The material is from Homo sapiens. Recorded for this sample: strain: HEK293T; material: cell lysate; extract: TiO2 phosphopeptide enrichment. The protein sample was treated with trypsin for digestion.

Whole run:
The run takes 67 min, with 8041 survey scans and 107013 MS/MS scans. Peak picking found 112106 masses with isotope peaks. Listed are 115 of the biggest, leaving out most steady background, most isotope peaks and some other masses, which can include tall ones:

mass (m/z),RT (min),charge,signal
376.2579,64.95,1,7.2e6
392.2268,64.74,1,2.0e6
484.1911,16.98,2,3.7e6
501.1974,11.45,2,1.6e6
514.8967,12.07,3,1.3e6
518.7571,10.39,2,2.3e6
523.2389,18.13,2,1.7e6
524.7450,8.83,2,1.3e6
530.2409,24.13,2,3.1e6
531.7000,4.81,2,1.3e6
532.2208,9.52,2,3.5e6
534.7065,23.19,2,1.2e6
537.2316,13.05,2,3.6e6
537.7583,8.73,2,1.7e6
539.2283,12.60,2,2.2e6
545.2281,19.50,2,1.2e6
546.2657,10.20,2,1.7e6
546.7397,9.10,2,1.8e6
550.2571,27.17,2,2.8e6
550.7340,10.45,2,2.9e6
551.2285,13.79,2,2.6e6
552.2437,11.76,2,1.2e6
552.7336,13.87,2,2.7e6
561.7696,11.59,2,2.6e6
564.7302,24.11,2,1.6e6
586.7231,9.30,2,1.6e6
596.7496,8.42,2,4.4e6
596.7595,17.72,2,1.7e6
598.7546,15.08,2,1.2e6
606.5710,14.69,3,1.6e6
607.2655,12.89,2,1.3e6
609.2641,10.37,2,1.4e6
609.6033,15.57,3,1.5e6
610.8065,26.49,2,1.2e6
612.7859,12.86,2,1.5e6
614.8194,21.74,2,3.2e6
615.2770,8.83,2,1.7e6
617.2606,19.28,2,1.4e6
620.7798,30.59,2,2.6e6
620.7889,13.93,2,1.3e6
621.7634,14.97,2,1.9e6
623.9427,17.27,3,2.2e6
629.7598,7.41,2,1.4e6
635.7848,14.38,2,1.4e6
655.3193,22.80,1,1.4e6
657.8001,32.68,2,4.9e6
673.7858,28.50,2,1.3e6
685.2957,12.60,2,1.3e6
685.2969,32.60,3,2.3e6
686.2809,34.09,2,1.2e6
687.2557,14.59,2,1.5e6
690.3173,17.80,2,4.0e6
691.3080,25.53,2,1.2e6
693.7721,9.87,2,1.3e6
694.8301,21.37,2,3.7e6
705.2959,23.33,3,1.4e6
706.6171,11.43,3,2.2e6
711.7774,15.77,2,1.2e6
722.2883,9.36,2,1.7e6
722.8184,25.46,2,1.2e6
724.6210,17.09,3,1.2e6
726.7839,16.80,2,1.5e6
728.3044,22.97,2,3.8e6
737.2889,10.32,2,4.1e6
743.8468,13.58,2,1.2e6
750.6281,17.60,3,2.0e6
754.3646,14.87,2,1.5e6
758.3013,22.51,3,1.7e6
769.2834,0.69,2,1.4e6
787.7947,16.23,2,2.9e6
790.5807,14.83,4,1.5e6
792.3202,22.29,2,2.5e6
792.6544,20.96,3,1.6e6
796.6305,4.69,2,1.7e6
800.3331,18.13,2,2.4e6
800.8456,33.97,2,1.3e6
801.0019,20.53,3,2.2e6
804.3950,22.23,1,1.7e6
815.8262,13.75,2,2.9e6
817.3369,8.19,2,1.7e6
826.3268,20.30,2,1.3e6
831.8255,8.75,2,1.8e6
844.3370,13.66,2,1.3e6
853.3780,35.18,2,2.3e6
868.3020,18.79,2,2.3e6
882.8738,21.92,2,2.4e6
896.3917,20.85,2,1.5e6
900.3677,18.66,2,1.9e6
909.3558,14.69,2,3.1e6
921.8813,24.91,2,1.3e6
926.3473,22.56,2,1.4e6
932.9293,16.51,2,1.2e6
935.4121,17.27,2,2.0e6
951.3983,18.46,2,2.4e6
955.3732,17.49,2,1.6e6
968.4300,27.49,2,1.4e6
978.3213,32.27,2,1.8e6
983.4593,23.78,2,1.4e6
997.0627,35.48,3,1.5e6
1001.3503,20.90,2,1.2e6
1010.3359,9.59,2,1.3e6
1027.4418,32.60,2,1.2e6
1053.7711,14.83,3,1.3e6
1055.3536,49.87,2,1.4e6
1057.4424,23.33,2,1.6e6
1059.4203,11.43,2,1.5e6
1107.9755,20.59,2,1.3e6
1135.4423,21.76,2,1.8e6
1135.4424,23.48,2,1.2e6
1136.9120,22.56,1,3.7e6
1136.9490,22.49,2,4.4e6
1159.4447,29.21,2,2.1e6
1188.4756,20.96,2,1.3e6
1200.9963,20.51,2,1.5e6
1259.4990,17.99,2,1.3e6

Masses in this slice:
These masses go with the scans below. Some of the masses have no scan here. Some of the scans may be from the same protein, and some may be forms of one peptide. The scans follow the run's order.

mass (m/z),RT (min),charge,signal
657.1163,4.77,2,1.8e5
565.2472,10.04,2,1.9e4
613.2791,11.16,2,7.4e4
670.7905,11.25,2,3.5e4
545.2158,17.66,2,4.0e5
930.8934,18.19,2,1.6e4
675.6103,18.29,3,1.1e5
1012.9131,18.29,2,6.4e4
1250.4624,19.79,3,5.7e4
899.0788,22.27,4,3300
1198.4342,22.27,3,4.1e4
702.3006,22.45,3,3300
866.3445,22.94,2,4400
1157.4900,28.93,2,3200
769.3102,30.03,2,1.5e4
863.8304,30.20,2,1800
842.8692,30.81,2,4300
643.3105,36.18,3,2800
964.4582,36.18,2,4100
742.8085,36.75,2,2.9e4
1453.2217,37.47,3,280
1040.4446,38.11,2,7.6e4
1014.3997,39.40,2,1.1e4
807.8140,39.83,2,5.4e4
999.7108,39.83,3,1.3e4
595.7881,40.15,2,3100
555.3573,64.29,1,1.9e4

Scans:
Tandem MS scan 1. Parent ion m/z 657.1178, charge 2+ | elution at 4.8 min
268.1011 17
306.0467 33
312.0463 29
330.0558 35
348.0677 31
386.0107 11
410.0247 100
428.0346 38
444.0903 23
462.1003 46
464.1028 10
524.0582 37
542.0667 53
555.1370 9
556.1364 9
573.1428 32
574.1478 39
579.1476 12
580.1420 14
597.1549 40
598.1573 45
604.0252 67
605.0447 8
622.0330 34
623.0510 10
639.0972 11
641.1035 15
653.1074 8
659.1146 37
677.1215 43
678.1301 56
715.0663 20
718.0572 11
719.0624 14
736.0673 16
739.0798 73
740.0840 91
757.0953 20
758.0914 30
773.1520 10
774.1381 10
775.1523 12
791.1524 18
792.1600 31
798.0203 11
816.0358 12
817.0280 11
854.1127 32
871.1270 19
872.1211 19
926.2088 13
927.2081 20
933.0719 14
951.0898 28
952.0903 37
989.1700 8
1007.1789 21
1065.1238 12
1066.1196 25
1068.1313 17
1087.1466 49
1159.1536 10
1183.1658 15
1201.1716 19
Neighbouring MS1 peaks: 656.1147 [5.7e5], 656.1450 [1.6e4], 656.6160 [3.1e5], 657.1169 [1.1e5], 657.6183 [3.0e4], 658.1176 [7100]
Candidates: no reliable match

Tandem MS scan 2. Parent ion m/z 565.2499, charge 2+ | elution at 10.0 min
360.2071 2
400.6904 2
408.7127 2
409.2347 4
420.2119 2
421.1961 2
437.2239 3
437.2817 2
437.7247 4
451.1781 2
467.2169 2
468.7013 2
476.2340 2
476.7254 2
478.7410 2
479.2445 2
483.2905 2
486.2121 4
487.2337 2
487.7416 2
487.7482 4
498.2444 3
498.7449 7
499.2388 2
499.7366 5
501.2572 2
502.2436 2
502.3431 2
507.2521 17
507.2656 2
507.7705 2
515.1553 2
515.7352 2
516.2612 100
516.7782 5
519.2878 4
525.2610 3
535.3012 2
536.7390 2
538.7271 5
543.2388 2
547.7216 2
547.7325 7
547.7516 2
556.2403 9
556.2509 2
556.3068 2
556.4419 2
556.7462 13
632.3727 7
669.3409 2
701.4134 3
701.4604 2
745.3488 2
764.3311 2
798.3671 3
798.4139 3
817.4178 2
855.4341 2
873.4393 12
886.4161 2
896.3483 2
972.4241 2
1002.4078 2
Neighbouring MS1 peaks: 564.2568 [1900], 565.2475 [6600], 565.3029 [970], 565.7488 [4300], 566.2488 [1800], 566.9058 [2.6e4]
Candidates:
1. GTGDS[+79.9663]LRESK 0.98
From: Serine/arginine-rich splicing factor 11 (SRSF11, Q05519)
Peaks accounted for: {"408.7127": "y7-H3PO4^2", "437.2239": "y8-H3PO4^2", "486.2121": "y8^2", "487.7482": "y9-H3PO4^2", "516.2612": "p-H3PO4^2", "519.2878": "y4", "536.7390": "y9^2", "556.2403": "p-H2O^2", "632.3727": "y5", "798.3671": "b8-H3PO4", "873.4393": "y8-H3PO4", "896.3483": "b8"}

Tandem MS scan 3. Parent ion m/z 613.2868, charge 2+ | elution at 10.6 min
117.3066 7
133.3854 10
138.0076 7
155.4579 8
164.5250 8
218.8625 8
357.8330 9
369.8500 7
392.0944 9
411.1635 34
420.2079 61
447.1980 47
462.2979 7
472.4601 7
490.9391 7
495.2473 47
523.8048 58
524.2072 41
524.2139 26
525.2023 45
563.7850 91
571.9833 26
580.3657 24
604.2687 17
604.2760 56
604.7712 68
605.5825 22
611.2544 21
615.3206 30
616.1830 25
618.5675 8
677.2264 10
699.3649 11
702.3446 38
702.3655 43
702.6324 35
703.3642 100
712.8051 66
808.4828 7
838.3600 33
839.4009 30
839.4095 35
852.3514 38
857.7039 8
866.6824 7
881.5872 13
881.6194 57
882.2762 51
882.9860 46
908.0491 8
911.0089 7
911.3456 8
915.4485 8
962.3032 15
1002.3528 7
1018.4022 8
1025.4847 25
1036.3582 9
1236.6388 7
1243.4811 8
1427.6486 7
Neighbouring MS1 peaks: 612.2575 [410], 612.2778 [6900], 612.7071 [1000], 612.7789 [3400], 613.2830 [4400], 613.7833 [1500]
Candidates:
1. [+42.0106]-ASGEHSPGSGAAR 0.90
From: Aminopeptidase B (RNPEP, Q9H4A4)
Peaks accounted for: {"411.1635": "SGEH internal", "420.2079": "y9^2", "524.2072": "b5", "604.2760": "p-H2O^2", "604.7712": "p-NH3^2", "615.3206": "y7", "702.3446": "y8", "839.4095": "y9", "852.3514": "b9", "1025.4847": "y11"}

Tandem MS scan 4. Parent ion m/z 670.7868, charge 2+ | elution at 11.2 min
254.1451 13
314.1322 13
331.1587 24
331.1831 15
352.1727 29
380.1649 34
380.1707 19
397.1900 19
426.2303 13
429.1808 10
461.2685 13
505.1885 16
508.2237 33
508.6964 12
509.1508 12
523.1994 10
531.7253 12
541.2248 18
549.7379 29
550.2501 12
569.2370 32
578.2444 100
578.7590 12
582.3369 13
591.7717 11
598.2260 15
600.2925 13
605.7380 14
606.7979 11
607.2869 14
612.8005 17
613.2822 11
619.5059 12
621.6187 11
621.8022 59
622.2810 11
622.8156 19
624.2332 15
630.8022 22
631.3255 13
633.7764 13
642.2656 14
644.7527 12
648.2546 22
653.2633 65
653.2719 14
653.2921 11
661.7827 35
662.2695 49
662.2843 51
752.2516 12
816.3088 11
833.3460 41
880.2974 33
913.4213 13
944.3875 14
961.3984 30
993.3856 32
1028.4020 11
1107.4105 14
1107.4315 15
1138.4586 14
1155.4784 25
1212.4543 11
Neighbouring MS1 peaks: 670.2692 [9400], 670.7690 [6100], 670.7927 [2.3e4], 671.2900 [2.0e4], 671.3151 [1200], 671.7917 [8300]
Candidates:
1. GQGHQY[+79.9663]ELNSK 0.99
From: E3 SUMO-protein ligase CBX4 (CBX4, O00257)
Peaks accounted for: {"331.1587": "y3-NH3", "352.1727": "a4", "380.1649": "b4", "461.2685": "y4", "508.2237": "b5", "509.1508": "HQY[+79.9663] internal", "541.2248": "y8-NH3^2", "549.7379": "y8^2", "569.2370": "y9-H2O^2", "578.2444": "y9^2", "621.8022": "p-H3PO4^2", "642.2656": "y10^2", "661.7827": "p-H2O^2", "662.2695": "p-NH3^2", "662.2843": "p-H2O^2 iso1", "816.3088": "y6-NH3", "833.3460": "y6", "880.2974": "b7", "944.3875": "y7-NH3", "961.3984": "y7", "993.3856": "b8", "1107.4315": "b9", "1138.4586": "y9-NH3", "1155.4784": "y9"}

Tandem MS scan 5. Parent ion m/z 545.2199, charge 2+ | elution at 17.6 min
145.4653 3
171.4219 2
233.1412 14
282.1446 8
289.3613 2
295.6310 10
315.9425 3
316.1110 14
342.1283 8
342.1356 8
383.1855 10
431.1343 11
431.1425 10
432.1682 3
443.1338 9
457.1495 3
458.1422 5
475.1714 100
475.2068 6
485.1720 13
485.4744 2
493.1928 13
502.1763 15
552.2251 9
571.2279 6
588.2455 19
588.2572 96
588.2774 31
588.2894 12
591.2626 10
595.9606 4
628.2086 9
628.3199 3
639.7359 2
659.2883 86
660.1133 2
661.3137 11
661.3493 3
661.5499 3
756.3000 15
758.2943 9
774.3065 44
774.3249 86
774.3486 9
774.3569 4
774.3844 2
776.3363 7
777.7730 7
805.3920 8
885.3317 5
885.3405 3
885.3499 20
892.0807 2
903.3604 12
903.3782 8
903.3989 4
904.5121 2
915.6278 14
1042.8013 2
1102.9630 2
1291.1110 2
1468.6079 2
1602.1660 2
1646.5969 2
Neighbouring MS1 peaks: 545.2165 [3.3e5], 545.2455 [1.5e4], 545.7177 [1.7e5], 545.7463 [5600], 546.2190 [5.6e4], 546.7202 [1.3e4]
Candidates:
1. DAEDAIY[+79.9663]GR 0.99
From: Serine/arginine-rich splicing factor 9 (SRSF9, Q13242)
Peaks accounted for: {"316.1110": "b3", "431.1425": "b4", "458.1422": "y3-NH3", "475.1714": "y3", "502.1763": "b5", "571.2279": "y4-NH3", "588.2572": "y4", "659.2883": "y5", "756.3000": "y6-H2O", "774.3249": "y6", "885.3499": "y7-H2O", "903.3604": "y7"}

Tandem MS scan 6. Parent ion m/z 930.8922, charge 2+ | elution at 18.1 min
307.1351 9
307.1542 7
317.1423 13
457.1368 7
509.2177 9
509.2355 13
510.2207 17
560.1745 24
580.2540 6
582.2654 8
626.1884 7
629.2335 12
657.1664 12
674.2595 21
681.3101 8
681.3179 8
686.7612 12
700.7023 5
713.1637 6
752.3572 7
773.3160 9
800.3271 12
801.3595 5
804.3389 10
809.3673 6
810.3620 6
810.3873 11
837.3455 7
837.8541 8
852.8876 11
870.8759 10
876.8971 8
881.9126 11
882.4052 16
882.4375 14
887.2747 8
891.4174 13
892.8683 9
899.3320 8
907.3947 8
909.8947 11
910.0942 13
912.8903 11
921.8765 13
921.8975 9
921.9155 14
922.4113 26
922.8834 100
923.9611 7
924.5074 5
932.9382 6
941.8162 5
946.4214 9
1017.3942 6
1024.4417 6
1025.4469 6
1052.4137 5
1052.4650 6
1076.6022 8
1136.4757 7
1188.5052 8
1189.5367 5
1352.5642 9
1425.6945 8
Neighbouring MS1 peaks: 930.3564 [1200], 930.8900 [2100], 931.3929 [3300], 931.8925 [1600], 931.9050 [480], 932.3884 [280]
Candidates:
1. STQY[+79.9663]LNQHQTAAMC[+57.0215]K 0.95
From: Poly(ADP-ribose) glycohydrolase (PARG, Q86W56)
Peaks accounted for: {"317.1423": "b3", "509.2177": "y4", "560.1745": "b4", "580.2540": "y5", "681.3101": "y6", "809.3673": "y7", "881.9126": "p-H3PO4^2", "921.8765": "p-H2O^2", "946.4214": "y8", "1052.4137": "b8", "1188.5052": "y10", "1352.5642": "b11"}

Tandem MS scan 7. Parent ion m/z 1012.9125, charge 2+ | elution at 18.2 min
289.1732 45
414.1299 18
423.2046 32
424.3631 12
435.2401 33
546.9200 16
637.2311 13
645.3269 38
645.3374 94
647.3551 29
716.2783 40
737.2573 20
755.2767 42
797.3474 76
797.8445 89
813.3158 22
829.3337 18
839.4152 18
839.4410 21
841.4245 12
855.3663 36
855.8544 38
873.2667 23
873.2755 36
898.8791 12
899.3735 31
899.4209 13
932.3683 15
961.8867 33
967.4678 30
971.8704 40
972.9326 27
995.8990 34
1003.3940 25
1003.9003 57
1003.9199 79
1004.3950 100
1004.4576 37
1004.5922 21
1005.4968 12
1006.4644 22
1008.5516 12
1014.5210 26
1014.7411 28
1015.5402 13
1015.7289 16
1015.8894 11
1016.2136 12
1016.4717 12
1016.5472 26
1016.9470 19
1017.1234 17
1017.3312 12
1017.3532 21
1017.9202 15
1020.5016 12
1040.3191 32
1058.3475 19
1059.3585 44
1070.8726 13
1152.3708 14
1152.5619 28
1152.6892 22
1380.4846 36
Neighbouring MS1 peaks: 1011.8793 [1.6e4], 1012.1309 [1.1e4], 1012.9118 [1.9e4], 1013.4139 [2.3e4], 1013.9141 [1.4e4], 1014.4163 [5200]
Candidates:
1. NDSDPTY[+79.9663]GQQGHPNTWK 0.90
From: Lipoma-preferred partner (LPP, Q93052)
Peaks accounted for: {"414.1299": "b4-H2O", "645.3374": "y5", "755.2767": "PTY[+79.9663]GQQ internal", "797.3474": "y13^2", "797.8445": "y13^2 iso1", "839.4152": "y7", "873.2667": "b7", "967.4678": "y8", "1003.9003": "p-H2O^2", "1004.3950": "p-NH3^2", "1058.3475": "b9", "1152.5619": "y10", "1380.4846": "b12"}

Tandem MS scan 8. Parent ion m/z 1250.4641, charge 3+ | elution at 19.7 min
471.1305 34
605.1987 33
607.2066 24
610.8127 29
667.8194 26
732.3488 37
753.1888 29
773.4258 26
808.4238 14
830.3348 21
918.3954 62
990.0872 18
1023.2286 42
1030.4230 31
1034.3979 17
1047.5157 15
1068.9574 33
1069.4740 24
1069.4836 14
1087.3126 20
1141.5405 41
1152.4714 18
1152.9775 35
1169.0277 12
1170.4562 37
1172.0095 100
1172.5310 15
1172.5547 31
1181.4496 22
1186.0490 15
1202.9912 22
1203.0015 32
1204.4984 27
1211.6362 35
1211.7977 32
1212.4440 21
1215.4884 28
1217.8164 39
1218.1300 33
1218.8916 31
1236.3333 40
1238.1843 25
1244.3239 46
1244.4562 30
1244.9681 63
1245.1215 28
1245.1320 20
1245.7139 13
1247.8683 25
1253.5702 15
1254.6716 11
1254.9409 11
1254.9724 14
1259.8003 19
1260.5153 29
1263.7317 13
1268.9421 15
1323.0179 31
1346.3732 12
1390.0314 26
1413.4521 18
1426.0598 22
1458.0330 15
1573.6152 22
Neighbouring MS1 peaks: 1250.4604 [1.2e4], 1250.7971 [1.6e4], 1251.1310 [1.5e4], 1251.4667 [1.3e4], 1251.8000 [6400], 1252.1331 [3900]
Candidates:
1. NSC[+57.0215]QDS[+79.9663]EADEETS[+79.9663]PGFDEQEDGSSSQTANKPSR 0.65
2. NS[+79.9663]C[+57.0215]QDSEADEETS[+79.9663]PGFDEQEDGSSSQTANKPSR 0.10
3. NSC[+57.0215]QDSEADEET[+79.9663]S[+79.9663]PGFDEQEDGSSSQTANKPSR 0.05
From: Poly(ADP-ribose) glycohydrolase (PARG, Q86W56), if the peptide is right
Peaks accounted for, taking the likeliest candidate: {"605.1987": "b5", "667.8194": "y13^2", "732.3488": "y14^2", "773.4258": "y7", "918.3954": "y17^2", "1068.9574": "y20^2", "1087.3126": "b9", "1152.4714": "y21^2", "1152.9775": "y21^2 iso1", "1203.0015": "y22^2", "1212.4440": "y32^3", "1217.8164": "p-H3PO4^3", "1244.4562": "p-H2O^3", "1323.0179": "y24-H2O^2"}

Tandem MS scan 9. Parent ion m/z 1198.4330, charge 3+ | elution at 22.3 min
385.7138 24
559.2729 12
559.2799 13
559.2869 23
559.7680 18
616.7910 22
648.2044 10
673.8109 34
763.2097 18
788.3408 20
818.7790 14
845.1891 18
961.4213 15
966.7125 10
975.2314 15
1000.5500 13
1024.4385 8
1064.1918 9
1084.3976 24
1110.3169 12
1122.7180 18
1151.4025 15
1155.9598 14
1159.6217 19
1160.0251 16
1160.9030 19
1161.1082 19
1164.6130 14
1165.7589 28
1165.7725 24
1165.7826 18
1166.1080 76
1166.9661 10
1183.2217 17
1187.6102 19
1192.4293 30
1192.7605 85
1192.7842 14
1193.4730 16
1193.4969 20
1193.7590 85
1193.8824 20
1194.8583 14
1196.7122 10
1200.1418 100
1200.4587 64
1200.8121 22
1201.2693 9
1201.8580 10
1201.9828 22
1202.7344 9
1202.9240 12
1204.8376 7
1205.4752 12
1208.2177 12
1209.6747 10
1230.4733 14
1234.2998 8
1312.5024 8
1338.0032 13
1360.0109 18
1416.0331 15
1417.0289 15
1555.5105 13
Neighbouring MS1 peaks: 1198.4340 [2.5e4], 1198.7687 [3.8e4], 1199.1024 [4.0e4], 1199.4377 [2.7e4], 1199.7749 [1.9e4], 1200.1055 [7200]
Candidates:
1. DLHS[+79.9663]DDNEEES[+79.9663]DEVEDNDNDSEMERPVNR 0.90
From: Protein AF-9 (MLLT3, P42568)
Peaks accounted for: {"385.7138": "y6^2", "559.2729": "y9^2", "616.7910": "y10^2", "648.2044": "b5", "673.8109": "y11^2", "788.3408": "y13^2", "1024.4385": "y17^2", "1165.7725": "p-H3PO4^3", "1166.1080": "p-H3PO4^3 iso1", "1192.4293": "p-H2O^3", "1192.7605": "p-NH3^3", "1416.0331": "y23^2"}

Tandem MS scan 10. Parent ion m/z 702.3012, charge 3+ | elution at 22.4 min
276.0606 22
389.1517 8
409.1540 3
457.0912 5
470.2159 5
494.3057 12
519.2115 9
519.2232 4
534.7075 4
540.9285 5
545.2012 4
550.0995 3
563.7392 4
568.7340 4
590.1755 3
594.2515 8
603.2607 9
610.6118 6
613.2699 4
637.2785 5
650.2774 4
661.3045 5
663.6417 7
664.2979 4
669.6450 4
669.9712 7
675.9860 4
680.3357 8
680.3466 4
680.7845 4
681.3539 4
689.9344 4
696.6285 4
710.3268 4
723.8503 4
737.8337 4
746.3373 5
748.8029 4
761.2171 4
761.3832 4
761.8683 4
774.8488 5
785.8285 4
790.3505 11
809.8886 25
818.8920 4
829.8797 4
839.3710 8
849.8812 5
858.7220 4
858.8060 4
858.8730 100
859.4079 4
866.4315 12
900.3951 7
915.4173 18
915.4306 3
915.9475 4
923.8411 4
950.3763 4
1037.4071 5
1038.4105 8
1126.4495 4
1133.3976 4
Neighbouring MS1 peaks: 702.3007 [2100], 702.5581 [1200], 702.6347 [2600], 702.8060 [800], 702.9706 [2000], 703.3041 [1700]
Candidates:
1. DC[+57.0215]LPEREPASC[+57.0215]ES[+79.9663]PHLK 0.99
From: Protein phosphatase Slingshot homolog 2 (SSH2, Q76I76)
Peaks accounted for: {"276.0606": "b2", "389.1517": "b3", "470.2159": "y8-H3PO4^2", "494.3057": "y4", "519.2115": "y8^2", "545.2012": "PASC[+57.0215]E internal", "594.2515": "y10-H2O^2", "603.2607": "y10^2", "610.6118": "y15^3", "661.3045": "y5", "669.6450": "p-H3PO4^3", "680.3357": "PEREPA internal", "696.6285": "p-NH3^3", "790.3505": "y6", "809.8886": "y14-H3PO4^2", "849.8812": "y14-H2O^2", "858.8730": "y14^2", "866.4315": "y15-H3PO4^2", "900.3951": "b7", "915.4173": "y15^2", "950.3763": "y7", "1037.4071": "y8"}

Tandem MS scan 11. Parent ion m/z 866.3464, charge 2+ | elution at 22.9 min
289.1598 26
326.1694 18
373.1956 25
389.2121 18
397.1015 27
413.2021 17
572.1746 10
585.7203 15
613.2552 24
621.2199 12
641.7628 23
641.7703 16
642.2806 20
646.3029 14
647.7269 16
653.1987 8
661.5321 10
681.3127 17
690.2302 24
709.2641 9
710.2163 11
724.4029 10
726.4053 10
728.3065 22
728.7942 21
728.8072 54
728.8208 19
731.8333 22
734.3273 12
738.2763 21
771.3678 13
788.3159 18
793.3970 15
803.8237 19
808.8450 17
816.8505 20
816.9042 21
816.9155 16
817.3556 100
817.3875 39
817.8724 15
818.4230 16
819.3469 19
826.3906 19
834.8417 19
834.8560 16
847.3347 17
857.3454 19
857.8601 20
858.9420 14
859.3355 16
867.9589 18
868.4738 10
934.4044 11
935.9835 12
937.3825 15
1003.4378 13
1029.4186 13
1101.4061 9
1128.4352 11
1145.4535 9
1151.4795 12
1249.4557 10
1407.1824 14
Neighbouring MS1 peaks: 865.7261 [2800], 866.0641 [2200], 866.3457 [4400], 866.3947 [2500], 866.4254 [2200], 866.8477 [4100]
Candidates:
1. PLDSAM[+15.9949]S[+79.9663]AEEDTDVR 0.85
From: M-phase phosphoprotein 8 (MPHOSPH8, Q99549)
Peaks accounted for: {"326.1694": "b3", "389.2121": "y3", "413.2021": "b4", "734.3273": "y6", "817.3556": "p-H3PO4^2", "934.4044": "y8", "1029.4186": "b10-H3PO4", "1101.4061": "y9"}

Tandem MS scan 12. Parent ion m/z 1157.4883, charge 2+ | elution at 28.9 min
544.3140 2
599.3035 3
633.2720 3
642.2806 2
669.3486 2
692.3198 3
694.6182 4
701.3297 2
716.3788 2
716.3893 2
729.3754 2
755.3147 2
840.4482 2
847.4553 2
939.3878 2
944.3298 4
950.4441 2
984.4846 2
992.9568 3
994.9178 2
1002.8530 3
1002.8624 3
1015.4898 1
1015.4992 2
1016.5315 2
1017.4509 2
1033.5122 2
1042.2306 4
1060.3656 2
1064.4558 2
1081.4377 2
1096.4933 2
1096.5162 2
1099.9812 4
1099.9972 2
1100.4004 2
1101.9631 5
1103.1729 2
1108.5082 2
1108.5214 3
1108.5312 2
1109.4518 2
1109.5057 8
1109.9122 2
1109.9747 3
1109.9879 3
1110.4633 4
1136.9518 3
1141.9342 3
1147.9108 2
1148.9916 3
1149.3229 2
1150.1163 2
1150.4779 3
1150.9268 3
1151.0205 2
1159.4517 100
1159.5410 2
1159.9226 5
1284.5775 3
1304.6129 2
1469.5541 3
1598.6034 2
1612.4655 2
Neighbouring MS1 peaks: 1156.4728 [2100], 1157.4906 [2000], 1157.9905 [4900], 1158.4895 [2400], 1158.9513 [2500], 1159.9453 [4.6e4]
Candidates:
1. VSITSEVESTSNS[+79.9663]PSSS[+79.9663]SLQK 0.25
2. VSITSEVESTSNS[+79.9663]PSSSS[+79.9663]LQK 0.25
3. VSITSEVESTS[+79.9663]NSPSSS[+79.9663]SLQK 0.05
4. VSITSEVESTS[+79.9663]NSPSSSS[+79.9663]LQK 0.05
From: Copper-transporting ATPase 1 (ATP7A, Q04656), if the peptide is right
Peaks accounted for, taking the likeliest candidate: {"544.3140": "y5-H3PO4", "599.3035": "b6-H2O", "642.2806": "y5", "716.3788": "b7", "1015.4898": "b10-H2O", "1033.5122": "b10", "1064.4558": "y19^2", "1108.5082": "p-H3PO4^2", "1148.9916": "p-NH3^2", "1469.5541": "y13", "1598.6034": "y14"}

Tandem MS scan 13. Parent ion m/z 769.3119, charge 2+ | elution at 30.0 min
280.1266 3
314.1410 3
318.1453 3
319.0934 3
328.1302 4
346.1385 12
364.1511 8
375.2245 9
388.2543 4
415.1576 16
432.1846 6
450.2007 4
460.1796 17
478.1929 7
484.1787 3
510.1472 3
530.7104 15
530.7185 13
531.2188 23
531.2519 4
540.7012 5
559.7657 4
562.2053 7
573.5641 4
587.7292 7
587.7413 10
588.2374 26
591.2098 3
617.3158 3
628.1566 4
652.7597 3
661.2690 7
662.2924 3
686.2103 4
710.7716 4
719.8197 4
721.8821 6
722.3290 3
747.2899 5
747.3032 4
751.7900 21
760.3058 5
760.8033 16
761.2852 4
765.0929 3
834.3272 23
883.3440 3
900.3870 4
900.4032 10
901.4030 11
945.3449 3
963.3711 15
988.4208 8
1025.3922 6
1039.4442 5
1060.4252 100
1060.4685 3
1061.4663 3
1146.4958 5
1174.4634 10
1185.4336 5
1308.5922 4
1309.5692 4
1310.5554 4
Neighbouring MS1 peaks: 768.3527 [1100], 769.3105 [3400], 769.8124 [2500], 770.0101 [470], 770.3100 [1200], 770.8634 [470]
Candidates:
1. ESFNPESY[+79.9663]ELDK 0.99
From: Selenide, water dikinase 1 (SEPHS1, P49903)
Peaks accounted for: {"346.1385": "b3-H2O", "364.1511": "b3", "375.2245": "y3", "450.2007": "a4", "460.1796": "b4-H2O", "478.1929": "b4", "530.7185": "y8^2", "587.7413": "y9^2", "652.7597": "y10-NH3^2", "661.2690": "y10^2", "686.2103": "PESY[+79.9663]E internal", "747.2899": "y5", "760.3058": "p-H2O^2", "760.8033": "p-NH3^2", "834.3272": "y6", "963.3711": "y7", "1060.4252": "y8", "1174.4634": "y9"}

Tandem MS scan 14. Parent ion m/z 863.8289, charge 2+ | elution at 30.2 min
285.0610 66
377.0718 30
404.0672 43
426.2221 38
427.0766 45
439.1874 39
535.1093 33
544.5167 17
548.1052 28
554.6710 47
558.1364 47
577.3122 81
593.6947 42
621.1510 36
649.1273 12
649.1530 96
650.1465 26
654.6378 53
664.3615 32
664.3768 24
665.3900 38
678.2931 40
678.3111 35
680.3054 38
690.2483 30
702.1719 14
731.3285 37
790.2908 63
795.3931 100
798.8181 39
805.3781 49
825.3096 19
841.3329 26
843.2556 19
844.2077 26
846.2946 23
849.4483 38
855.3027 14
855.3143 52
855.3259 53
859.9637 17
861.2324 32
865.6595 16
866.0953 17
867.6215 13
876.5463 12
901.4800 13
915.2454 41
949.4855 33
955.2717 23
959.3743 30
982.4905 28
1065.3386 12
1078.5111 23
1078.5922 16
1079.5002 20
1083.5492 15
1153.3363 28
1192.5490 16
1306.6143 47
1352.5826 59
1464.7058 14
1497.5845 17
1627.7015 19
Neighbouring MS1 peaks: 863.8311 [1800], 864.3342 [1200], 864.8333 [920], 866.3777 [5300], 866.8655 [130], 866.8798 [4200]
Candidates:
1. MY[+79.9663]C[+57.0215]NPDAMSSLTEK 0.99
From: Outer kinetochore KNL1 complex subunit KNL1 (KNL1, Q8NG31)
Peaks accounted for: {"535.1093": "b3", "649.1530": "b4", "795.3931": "y7", "844.2077": "b6-NH3", "855.3143": "p-NH3^2", "861.2324": "b6", "915.2454": "b7-NH3", "1078.5111": "y10", "1192.5490": "y11", "1352.5826": "y12"}

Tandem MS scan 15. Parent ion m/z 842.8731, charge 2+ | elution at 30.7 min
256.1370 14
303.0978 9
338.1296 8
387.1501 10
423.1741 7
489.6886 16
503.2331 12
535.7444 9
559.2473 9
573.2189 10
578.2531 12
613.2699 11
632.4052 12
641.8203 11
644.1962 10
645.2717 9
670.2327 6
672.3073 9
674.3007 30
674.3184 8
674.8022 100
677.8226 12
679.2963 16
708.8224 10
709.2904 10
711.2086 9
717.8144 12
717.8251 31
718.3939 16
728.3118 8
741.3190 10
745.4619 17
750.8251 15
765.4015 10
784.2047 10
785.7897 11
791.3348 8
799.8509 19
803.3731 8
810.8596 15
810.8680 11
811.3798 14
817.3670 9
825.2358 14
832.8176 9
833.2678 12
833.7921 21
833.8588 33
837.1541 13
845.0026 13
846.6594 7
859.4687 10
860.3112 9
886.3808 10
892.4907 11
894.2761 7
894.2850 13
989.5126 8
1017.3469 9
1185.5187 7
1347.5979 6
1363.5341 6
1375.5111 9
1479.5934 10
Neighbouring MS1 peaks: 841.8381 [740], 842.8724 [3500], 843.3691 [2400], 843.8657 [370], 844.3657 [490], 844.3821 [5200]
Candidates:
1. SYSPY[+79.9663]DM[+15.9949]LESIRK 0.90
From: Annexin A2 (ANXA2, P07355) (or a close relative)
Peaks accounted for: {"338.1296": "b3", "674.3007": "y10^2", "708.8224": "y11-H2O^2", "717.8251": "y11^2", "745.4619": "y6", "810.8680": "p-CH4SO^2", "833.8588": "p-H2O^2", "892.4907": "y7", "989.5126": "y8-H2O", "1347.5979": "y10"}

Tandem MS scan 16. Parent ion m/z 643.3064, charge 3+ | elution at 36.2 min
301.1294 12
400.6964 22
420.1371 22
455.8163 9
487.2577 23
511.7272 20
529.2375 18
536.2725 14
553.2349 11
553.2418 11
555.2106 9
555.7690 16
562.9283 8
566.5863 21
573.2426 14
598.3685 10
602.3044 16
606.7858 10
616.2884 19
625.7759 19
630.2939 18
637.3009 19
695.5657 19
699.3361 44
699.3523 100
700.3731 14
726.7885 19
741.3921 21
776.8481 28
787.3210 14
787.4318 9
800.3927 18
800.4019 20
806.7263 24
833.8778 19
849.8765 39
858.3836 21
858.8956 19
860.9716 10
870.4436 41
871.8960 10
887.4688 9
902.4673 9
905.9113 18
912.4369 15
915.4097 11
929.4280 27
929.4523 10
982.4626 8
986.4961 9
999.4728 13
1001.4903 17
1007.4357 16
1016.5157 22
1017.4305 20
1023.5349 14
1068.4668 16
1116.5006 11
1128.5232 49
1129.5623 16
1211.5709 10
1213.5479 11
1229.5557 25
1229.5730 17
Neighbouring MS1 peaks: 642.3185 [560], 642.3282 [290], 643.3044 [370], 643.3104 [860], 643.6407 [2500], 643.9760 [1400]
Candidates:
1. VIYHLDEEETPY[+79.9663]LVK 0.99
From: Segment polarity protein dishevelled homolog DVL-2 (DVL2, O14641)
Peaks accounted for: {"400.6964": "y6^2", "529.2375": "YHLD internal", "553.2418": "PY[+79.9663]LV internal", "555.7690": "b9-H2O^2", "602.3044": "y4", "637.3009": "p-H2O^3", "699.3523": "y5", "741.3921": "b6", "776.8481": "y12^2", "800.3927": "y6", "849.8765": "y13-NH3^2", "858.3836": "y13^2", "870.4436": "b7", "905.9113": "y14-H2O^2", "929.4280": "y7", "999.4728": "b8", "1128.5232": "b9", "1211.5709": "b10-H2O", "1229.5730": "b10"}

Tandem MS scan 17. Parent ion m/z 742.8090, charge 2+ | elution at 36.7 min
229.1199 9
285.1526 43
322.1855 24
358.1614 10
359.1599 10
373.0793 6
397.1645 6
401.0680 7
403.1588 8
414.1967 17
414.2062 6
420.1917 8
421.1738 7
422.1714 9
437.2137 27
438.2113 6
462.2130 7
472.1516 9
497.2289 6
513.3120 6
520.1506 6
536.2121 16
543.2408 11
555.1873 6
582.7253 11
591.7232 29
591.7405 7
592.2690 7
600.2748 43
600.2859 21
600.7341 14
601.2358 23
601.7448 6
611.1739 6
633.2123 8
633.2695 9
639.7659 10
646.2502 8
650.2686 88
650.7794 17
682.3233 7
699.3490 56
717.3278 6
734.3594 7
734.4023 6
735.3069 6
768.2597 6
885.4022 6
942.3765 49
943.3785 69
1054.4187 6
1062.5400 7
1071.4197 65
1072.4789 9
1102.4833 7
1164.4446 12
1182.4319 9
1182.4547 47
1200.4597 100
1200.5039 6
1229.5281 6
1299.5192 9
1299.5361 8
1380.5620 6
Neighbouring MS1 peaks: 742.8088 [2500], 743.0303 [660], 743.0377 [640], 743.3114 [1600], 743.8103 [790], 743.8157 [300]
Candidates:
1. NAVEEY[+79.9663]VYDFR 0.99
From: Heat shock 70 kDa protein 4L (HSPA4L, O95757)
Peaks accounted for: {"229.1199": "VE internal", "285.1526": "b3", "322.1855": "y2", "358.1614": "VEE internal", "373.0793": "EY[+79.9663] internal", "414.1967": "b4", "420.1917": "y3-NH3", "437.2137": "y3", "536.2121": "y7^2", "543.2408": "b5", "591.7232": "y8-H2O^2", "600.2748": "y4", "600.7341": "y8^2", "650.2686": "y9^2", "682.3233": "y5-NH3", "699.3490": "y5", "768.2597": "b6-H2O", "942.3765": "y6", "1071.4197": "y7", "1182.4547": "y8-H2O", "1200.4597": "y8", "1299.5361": "y9"}

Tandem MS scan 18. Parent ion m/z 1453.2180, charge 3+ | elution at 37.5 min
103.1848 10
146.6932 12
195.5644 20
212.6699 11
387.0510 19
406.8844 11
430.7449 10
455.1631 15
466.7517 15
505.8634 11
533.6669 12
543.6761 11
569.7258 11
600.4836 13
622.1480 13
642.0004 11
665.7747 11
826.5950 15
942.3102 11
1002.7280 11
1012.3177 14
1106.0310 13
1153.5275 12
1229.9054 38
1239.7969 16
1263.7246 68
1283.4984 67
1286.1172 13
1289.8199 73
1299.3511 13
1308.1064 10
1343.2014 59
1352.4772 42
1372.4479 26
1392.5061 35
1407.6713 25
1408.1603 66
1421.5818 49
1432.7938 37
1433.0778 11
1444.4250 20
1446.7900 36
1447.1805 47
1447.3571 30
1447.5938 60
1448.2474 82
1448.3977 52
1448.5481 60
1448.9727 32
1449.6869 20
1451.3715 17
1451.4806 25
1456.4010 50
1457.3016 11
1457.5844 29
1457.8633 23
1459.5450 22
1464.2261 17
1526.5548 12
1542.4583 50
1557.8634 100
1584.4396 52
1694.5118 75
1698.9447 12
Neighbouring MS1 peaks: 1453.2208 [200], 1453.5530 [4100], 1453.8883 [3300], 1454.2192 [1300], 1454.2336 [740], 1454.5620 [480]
Candidates: no confident match

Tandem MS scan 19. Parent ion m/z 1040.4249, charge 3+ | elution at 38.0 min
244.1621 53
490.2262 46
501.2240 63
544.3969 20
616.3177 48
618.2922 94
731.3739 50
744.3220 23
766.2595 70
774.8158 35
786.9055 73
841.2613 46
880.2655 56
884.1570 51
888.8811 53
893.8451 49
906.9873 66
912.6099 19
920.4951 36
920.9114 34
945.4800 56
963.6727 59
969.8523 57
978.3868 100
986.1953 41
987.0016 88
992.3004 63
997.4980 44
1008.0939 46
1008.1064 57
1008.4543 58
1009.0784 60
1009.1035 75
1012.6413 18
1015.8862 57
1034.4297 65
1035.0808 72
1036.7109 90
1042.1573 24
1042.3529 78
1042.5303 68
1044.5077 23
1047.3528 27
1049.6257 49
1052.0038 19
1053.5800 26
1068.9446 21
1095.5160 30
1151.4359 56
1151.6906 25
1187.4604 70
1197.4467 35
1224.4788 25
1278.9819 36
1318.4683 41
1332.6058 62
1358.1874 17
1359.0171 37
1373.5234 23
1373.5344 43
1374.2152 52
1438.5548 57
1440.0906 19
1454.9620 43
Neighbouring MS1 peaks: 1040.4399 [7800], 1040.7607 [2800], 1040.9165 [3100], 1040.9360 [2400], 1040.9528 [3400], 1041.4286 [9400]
Candidates:
1. LEDS[+79.9663]EVRSVAS[+79.9663]NQSEM[+15.9949]EFSSLQDMPK 0.25
2. LEDS[+79.9663]EVRSVASNQS[+79.9663]EM[+15.9949]EFSSLQDMPK 0.15
3. LEDSEVRS[+79.9663]VAS[+79.9663]NQSEM[+15.9949]EFSSLQDMPK 0.10
4. LEDS[+79.9663]EVRSVASNQSEM[+15.9949]EFS[+79.9663]SLQDMPK 0.10
From: Cell cycle and apoptosis regulator protein 2 (CCAR2, Q8N163), if the peptide is right
Peaks accounted for, taking the likeliest candidate: {"244.1621": "y2", "490.2262": "y4", "618.2922": "y5", "731.3739": "y6", "969.8523": "b16^2", "978.3868": "b8-H2O", "997.4980": "b9-H3PO4", "1034.4297": "p-H2O^3", "1151.4359": "b19^2", "1438.5548": "b24^2"}

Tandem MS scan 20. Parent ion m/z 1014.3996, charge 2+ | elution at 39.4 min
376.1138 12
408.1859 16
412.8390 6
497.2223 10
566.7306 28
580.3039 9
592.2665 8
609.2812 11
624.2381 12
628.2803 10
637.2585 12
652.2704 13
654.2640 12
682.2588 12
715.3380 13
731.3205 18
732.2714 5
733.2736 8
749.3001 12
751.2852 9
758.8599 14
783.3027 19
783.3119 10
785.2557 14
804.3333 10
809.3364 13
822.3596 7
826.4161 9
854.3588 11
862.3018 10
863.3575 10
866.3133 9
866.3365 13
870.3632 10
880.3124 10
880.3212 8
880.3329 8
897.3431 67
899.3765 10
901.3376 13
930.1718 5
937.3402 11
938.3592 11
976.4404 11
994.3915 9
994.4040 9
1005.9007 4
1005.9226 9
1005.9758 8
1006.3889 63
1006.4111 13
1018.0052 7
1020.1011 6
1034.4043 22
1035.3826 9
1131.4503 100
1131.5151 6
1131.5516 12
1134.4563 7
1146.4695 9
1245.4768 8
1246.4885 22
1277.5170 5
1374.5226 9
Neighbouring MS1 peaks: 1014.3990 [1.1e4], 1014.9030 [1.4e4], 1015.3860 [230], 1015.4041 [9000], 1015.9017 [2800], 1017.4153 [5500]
Candidates:
1. MLYDMENPPADEY[+79.9663]FGR 0.90
From: Lipoma-preferred partner (LPP, Q93052)
Peaks accounted for: {"654.2640": "b5", "733.2736": "y5-H2O", "751.2852": "y5", "783.3027": "b6", "866.3133": "y6", "880.3212": "b7-NH3", "897.3431": "b7", "937.3402": "y7", "994.4040": "b8", "1005.9007": "p-NH3^2", "1034.4043": "y8", "1131.4503": "y9", "1245.4768": "y10", "1277.5170": "b11", "1374.5226": "y11"}

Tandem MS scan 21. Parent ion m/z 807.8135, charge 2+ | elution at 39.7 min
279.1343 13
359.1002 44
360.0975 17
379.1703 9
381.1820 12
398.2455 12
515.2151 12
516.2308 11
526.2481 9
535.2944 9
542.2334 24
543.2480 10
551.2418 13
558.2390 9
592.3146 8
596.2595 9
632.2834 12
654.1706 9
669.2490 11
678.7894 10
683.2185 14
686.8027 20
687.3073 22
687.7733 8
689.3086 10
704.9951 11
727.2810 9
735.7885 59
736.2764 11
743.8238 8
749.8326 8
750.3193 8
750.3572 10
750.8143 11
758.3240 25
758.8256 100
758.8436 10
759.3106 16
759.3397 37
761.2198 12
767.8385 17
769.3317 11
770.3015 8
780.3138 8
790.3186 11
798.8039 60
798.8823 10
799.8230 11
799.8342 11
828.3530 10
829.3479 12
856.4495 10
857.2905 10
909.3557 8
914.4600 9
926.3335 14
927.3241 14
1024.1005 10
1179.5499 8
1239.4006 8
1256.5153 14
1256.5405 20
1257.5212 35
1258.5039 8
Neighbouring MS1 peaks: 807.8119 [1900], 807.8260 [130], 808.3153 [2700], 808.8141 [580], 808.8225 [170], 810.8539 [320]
Candidates:
1. GSPHYFS[+79.9663]PFRPY[+79.9663] 0.99
From: Serine/arginine-rich splicing factor 9 (SRSF9, Q13242)
Peaks accounted for: {"359.1002": "y2", "379.1703": "b4", "542.2334": "b5", "686.8027": "y10-H3PO4^2", "687.3073": "y10-H3PO4^2 iso1", "689.3086": "b6", "727.2810": "y10-NH3^2", "735.7885": "y10^2", "758.3240": "b7-H3PO4", "758.8256": "p-H3PO4^2", "759.3106": "y5", "770.3015": "y11-H2O^2", "798.8039": "p-H2O^2", "828.3530": "y6-H3PO4", "926.3335": "y6", "1256.5153": "b10"}

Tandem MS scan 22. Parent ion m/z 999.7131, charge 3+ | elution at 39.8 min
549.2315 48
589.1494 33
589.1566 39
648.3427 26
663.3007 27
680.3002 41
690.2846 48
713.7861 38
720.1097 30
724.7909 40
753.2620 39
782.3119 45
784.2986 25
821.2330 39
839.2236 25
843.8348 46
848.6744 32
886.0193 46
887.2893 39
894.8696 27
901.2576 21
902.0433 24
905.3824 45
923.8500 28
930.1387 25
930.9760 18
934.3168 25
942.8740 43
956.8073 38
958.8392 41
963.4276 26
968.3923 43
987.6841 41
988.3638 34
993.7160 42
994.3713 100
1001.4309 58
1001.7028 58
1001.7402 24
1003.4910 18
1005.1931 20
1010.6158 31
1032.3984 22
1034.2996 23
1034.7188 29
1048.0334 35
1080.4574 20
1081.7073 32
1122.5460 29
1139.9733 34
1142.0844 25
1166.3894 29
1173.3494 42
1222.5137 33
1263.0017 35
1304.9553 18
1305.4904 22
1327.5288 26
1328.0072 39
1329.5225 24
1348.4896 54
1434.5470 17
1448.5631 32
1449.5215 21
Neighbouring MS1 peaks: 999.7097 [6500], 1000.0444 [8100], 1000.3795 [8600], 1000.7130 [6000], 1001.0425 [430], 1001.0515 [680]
Candidates:
1. TY[+79.9663]EDMTLEELEDHEDEFNEEDER 0.90
From: Phosducin-like protein 3 (PDCL3, Q9H2J4)
Peaks accounted for: {"589.1566": "b4", "724.7909": "y11^2", "821.2330": "b6", "934.3168": "b7", "993.7160": "p-H2O^3", "1032.3984": "y16^2", "1305.4904": "b10", "1434.5470": "b11", "1448.5631": "y11"}

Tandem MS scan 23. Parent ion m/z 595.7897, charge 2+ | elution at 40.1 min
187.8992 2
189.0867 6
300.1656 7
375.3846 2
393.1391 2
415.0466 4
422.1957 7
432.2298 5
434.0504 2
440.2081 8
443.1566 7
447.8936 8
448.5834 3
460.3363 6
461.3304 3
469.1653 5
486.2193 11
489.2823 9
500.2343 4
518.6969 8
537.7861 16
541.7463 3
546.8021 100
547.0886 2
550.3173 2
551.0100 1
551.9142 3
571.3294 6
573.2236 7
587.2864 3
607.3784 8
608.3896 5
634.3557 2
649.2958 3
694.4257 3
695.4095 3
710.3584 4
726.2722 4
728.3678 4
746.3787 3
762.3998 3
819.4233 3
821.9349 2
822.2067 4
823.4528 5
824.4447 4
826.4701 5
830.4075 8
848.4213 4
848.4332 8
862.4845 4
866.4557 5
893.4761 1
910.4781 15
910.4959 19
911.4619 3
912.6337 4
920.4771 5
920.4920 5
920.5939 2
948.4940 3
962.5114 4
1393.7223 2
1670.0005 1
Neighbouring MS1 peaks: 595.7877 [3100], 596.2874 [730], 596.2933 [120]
Candidates:
1. S[+79.9663]ISESFLTVK 0.99
From: Protein phosphatase Slingshot homolog 2 (SSH2, Q76I76)
Peaks accounted for: {"486.2193": "b5-H3PO4", "546.8021": "p-H3PO4^2", "587.2864": "p-NH3^2", "607.3784": "y5", "694.4257": "y6", "746.3787": "b7-H3PO4", "823.4528": "y7", "893.4761": "y8-NH3", "910.4959": "y8"}

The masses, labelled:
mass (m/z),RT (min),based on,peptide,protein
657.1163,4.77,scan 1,unknown,-
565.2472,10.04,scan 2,GTGDS[+79.9663]LRESK,SRSF11
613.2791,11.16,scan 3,[+42.0106]-ASGEHSPGSGAAR,RNPEP
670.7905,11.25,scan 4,GQGHQY[+79.9663]ELNSK,CBX4
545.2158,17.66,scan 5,DAEDAIY[+79.9663]GR,SRSF9
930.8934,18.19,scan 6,STQY[+79.9663]LNQHQTAAMC[+57.0215]K,PARG
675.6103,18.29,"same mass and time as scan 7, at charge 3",NDSDPTY[+79.9663]GQQGHPNTWK,LPP
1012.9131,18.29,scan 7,NDSDPTY[+79.9663]GQQGHPNTWK,LPP
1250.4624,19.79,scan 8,NSC[+57.0215]QDS[+79.9663]EADEETS[+79.9663]PGFDEQEDGSSSQTANKPSR (uncertain),"PARG, if the peptide is right"
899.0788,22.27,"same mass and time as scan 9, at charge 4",DLHS[+79.9663]DDNEEES[+79.9663]DEVEDNDNDSEMERPVNR,MLLT3
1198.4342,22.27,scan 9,DLHS[+79.9663]DDNEEES[+79.9663]DEVEDNDNDSEMERPVNR,MLLT3
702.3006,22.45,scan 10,DC[+57.0215]LPEREPASC[+57.0215]ES[+79.9663]PHLK,SSH2
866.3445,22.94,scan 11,PLDSAM[+15.9949]S[+79.9663]AEEDTDVR,MPHOSPH8
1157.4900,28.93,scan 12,VSITSEVESTSNS[+79.9663]PSSS[+79.9663]SLQK (only a guess),"ATP7A, if the peptide is right"
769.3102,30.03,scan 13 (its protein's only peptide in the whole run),ESFNPESY[+79.9663]ELDK,SEPHS1 (rests on one peptide)
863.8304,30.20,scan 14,MY[+79.9663]C[+57.0215]NPDAMSSLTEK,KNL1
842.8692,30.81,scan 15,SYSPY[+79.9663]DM[+15.9949]LESIRK,ANXA2 (or a close relative)
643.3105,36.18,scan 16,VIYHLDEEETPY[+79.9663]LVK,DVL2
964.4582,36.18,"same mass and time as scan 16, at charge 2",VIYHLDEEETPY[+79.9663]LVK,DVL2
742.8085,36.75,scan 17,NAVEEY[+79.9663]VYDFR,HSPA4L
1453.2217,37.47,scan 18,unknown,-
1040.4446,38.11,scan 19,LEDS[+79.9663]EVRSVAS[+79.9663]NQSEM[+15.9949]EFSSLQDMPK (only a guess),"CCAR2, if the peptide is right"
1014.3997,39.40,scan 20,MLYDMENPPADEY[+79.9663]FGR,LPP
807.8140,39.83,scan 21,GSPHYFS[+79.9663]PFRPY[+79.9663],SRSF9
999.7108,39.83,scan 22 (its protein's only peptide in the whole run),TY[+79.9663]EDMTLEELEDHEDEFNEEDER,PDCL3 (rests on one peptide)
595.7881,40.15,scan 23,S[+79.9663]ISESFLTVK,SSH2
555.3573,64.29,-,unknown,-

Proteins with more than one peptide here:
- Scans 5 and 21: 2 peptides of Serine/arginine-rich splicing factor 9 (SRSF9, Q13242). These scans cover residues 64-72 and 210-221 of its 221 residues.
- Scans 7 and 20: 2 peptides of Lipoma-preferred partner (LPP, Q93052). These scans cover residues 311-327 and 400-415 of its 612 residues.
- Scans 10 and 23: 2 peptides of Protein phosphatase Slingshot homolog 2 (SSH2, Q76I76). These scans cover residues 36-45 and 1271-1287 of its 1423 residues.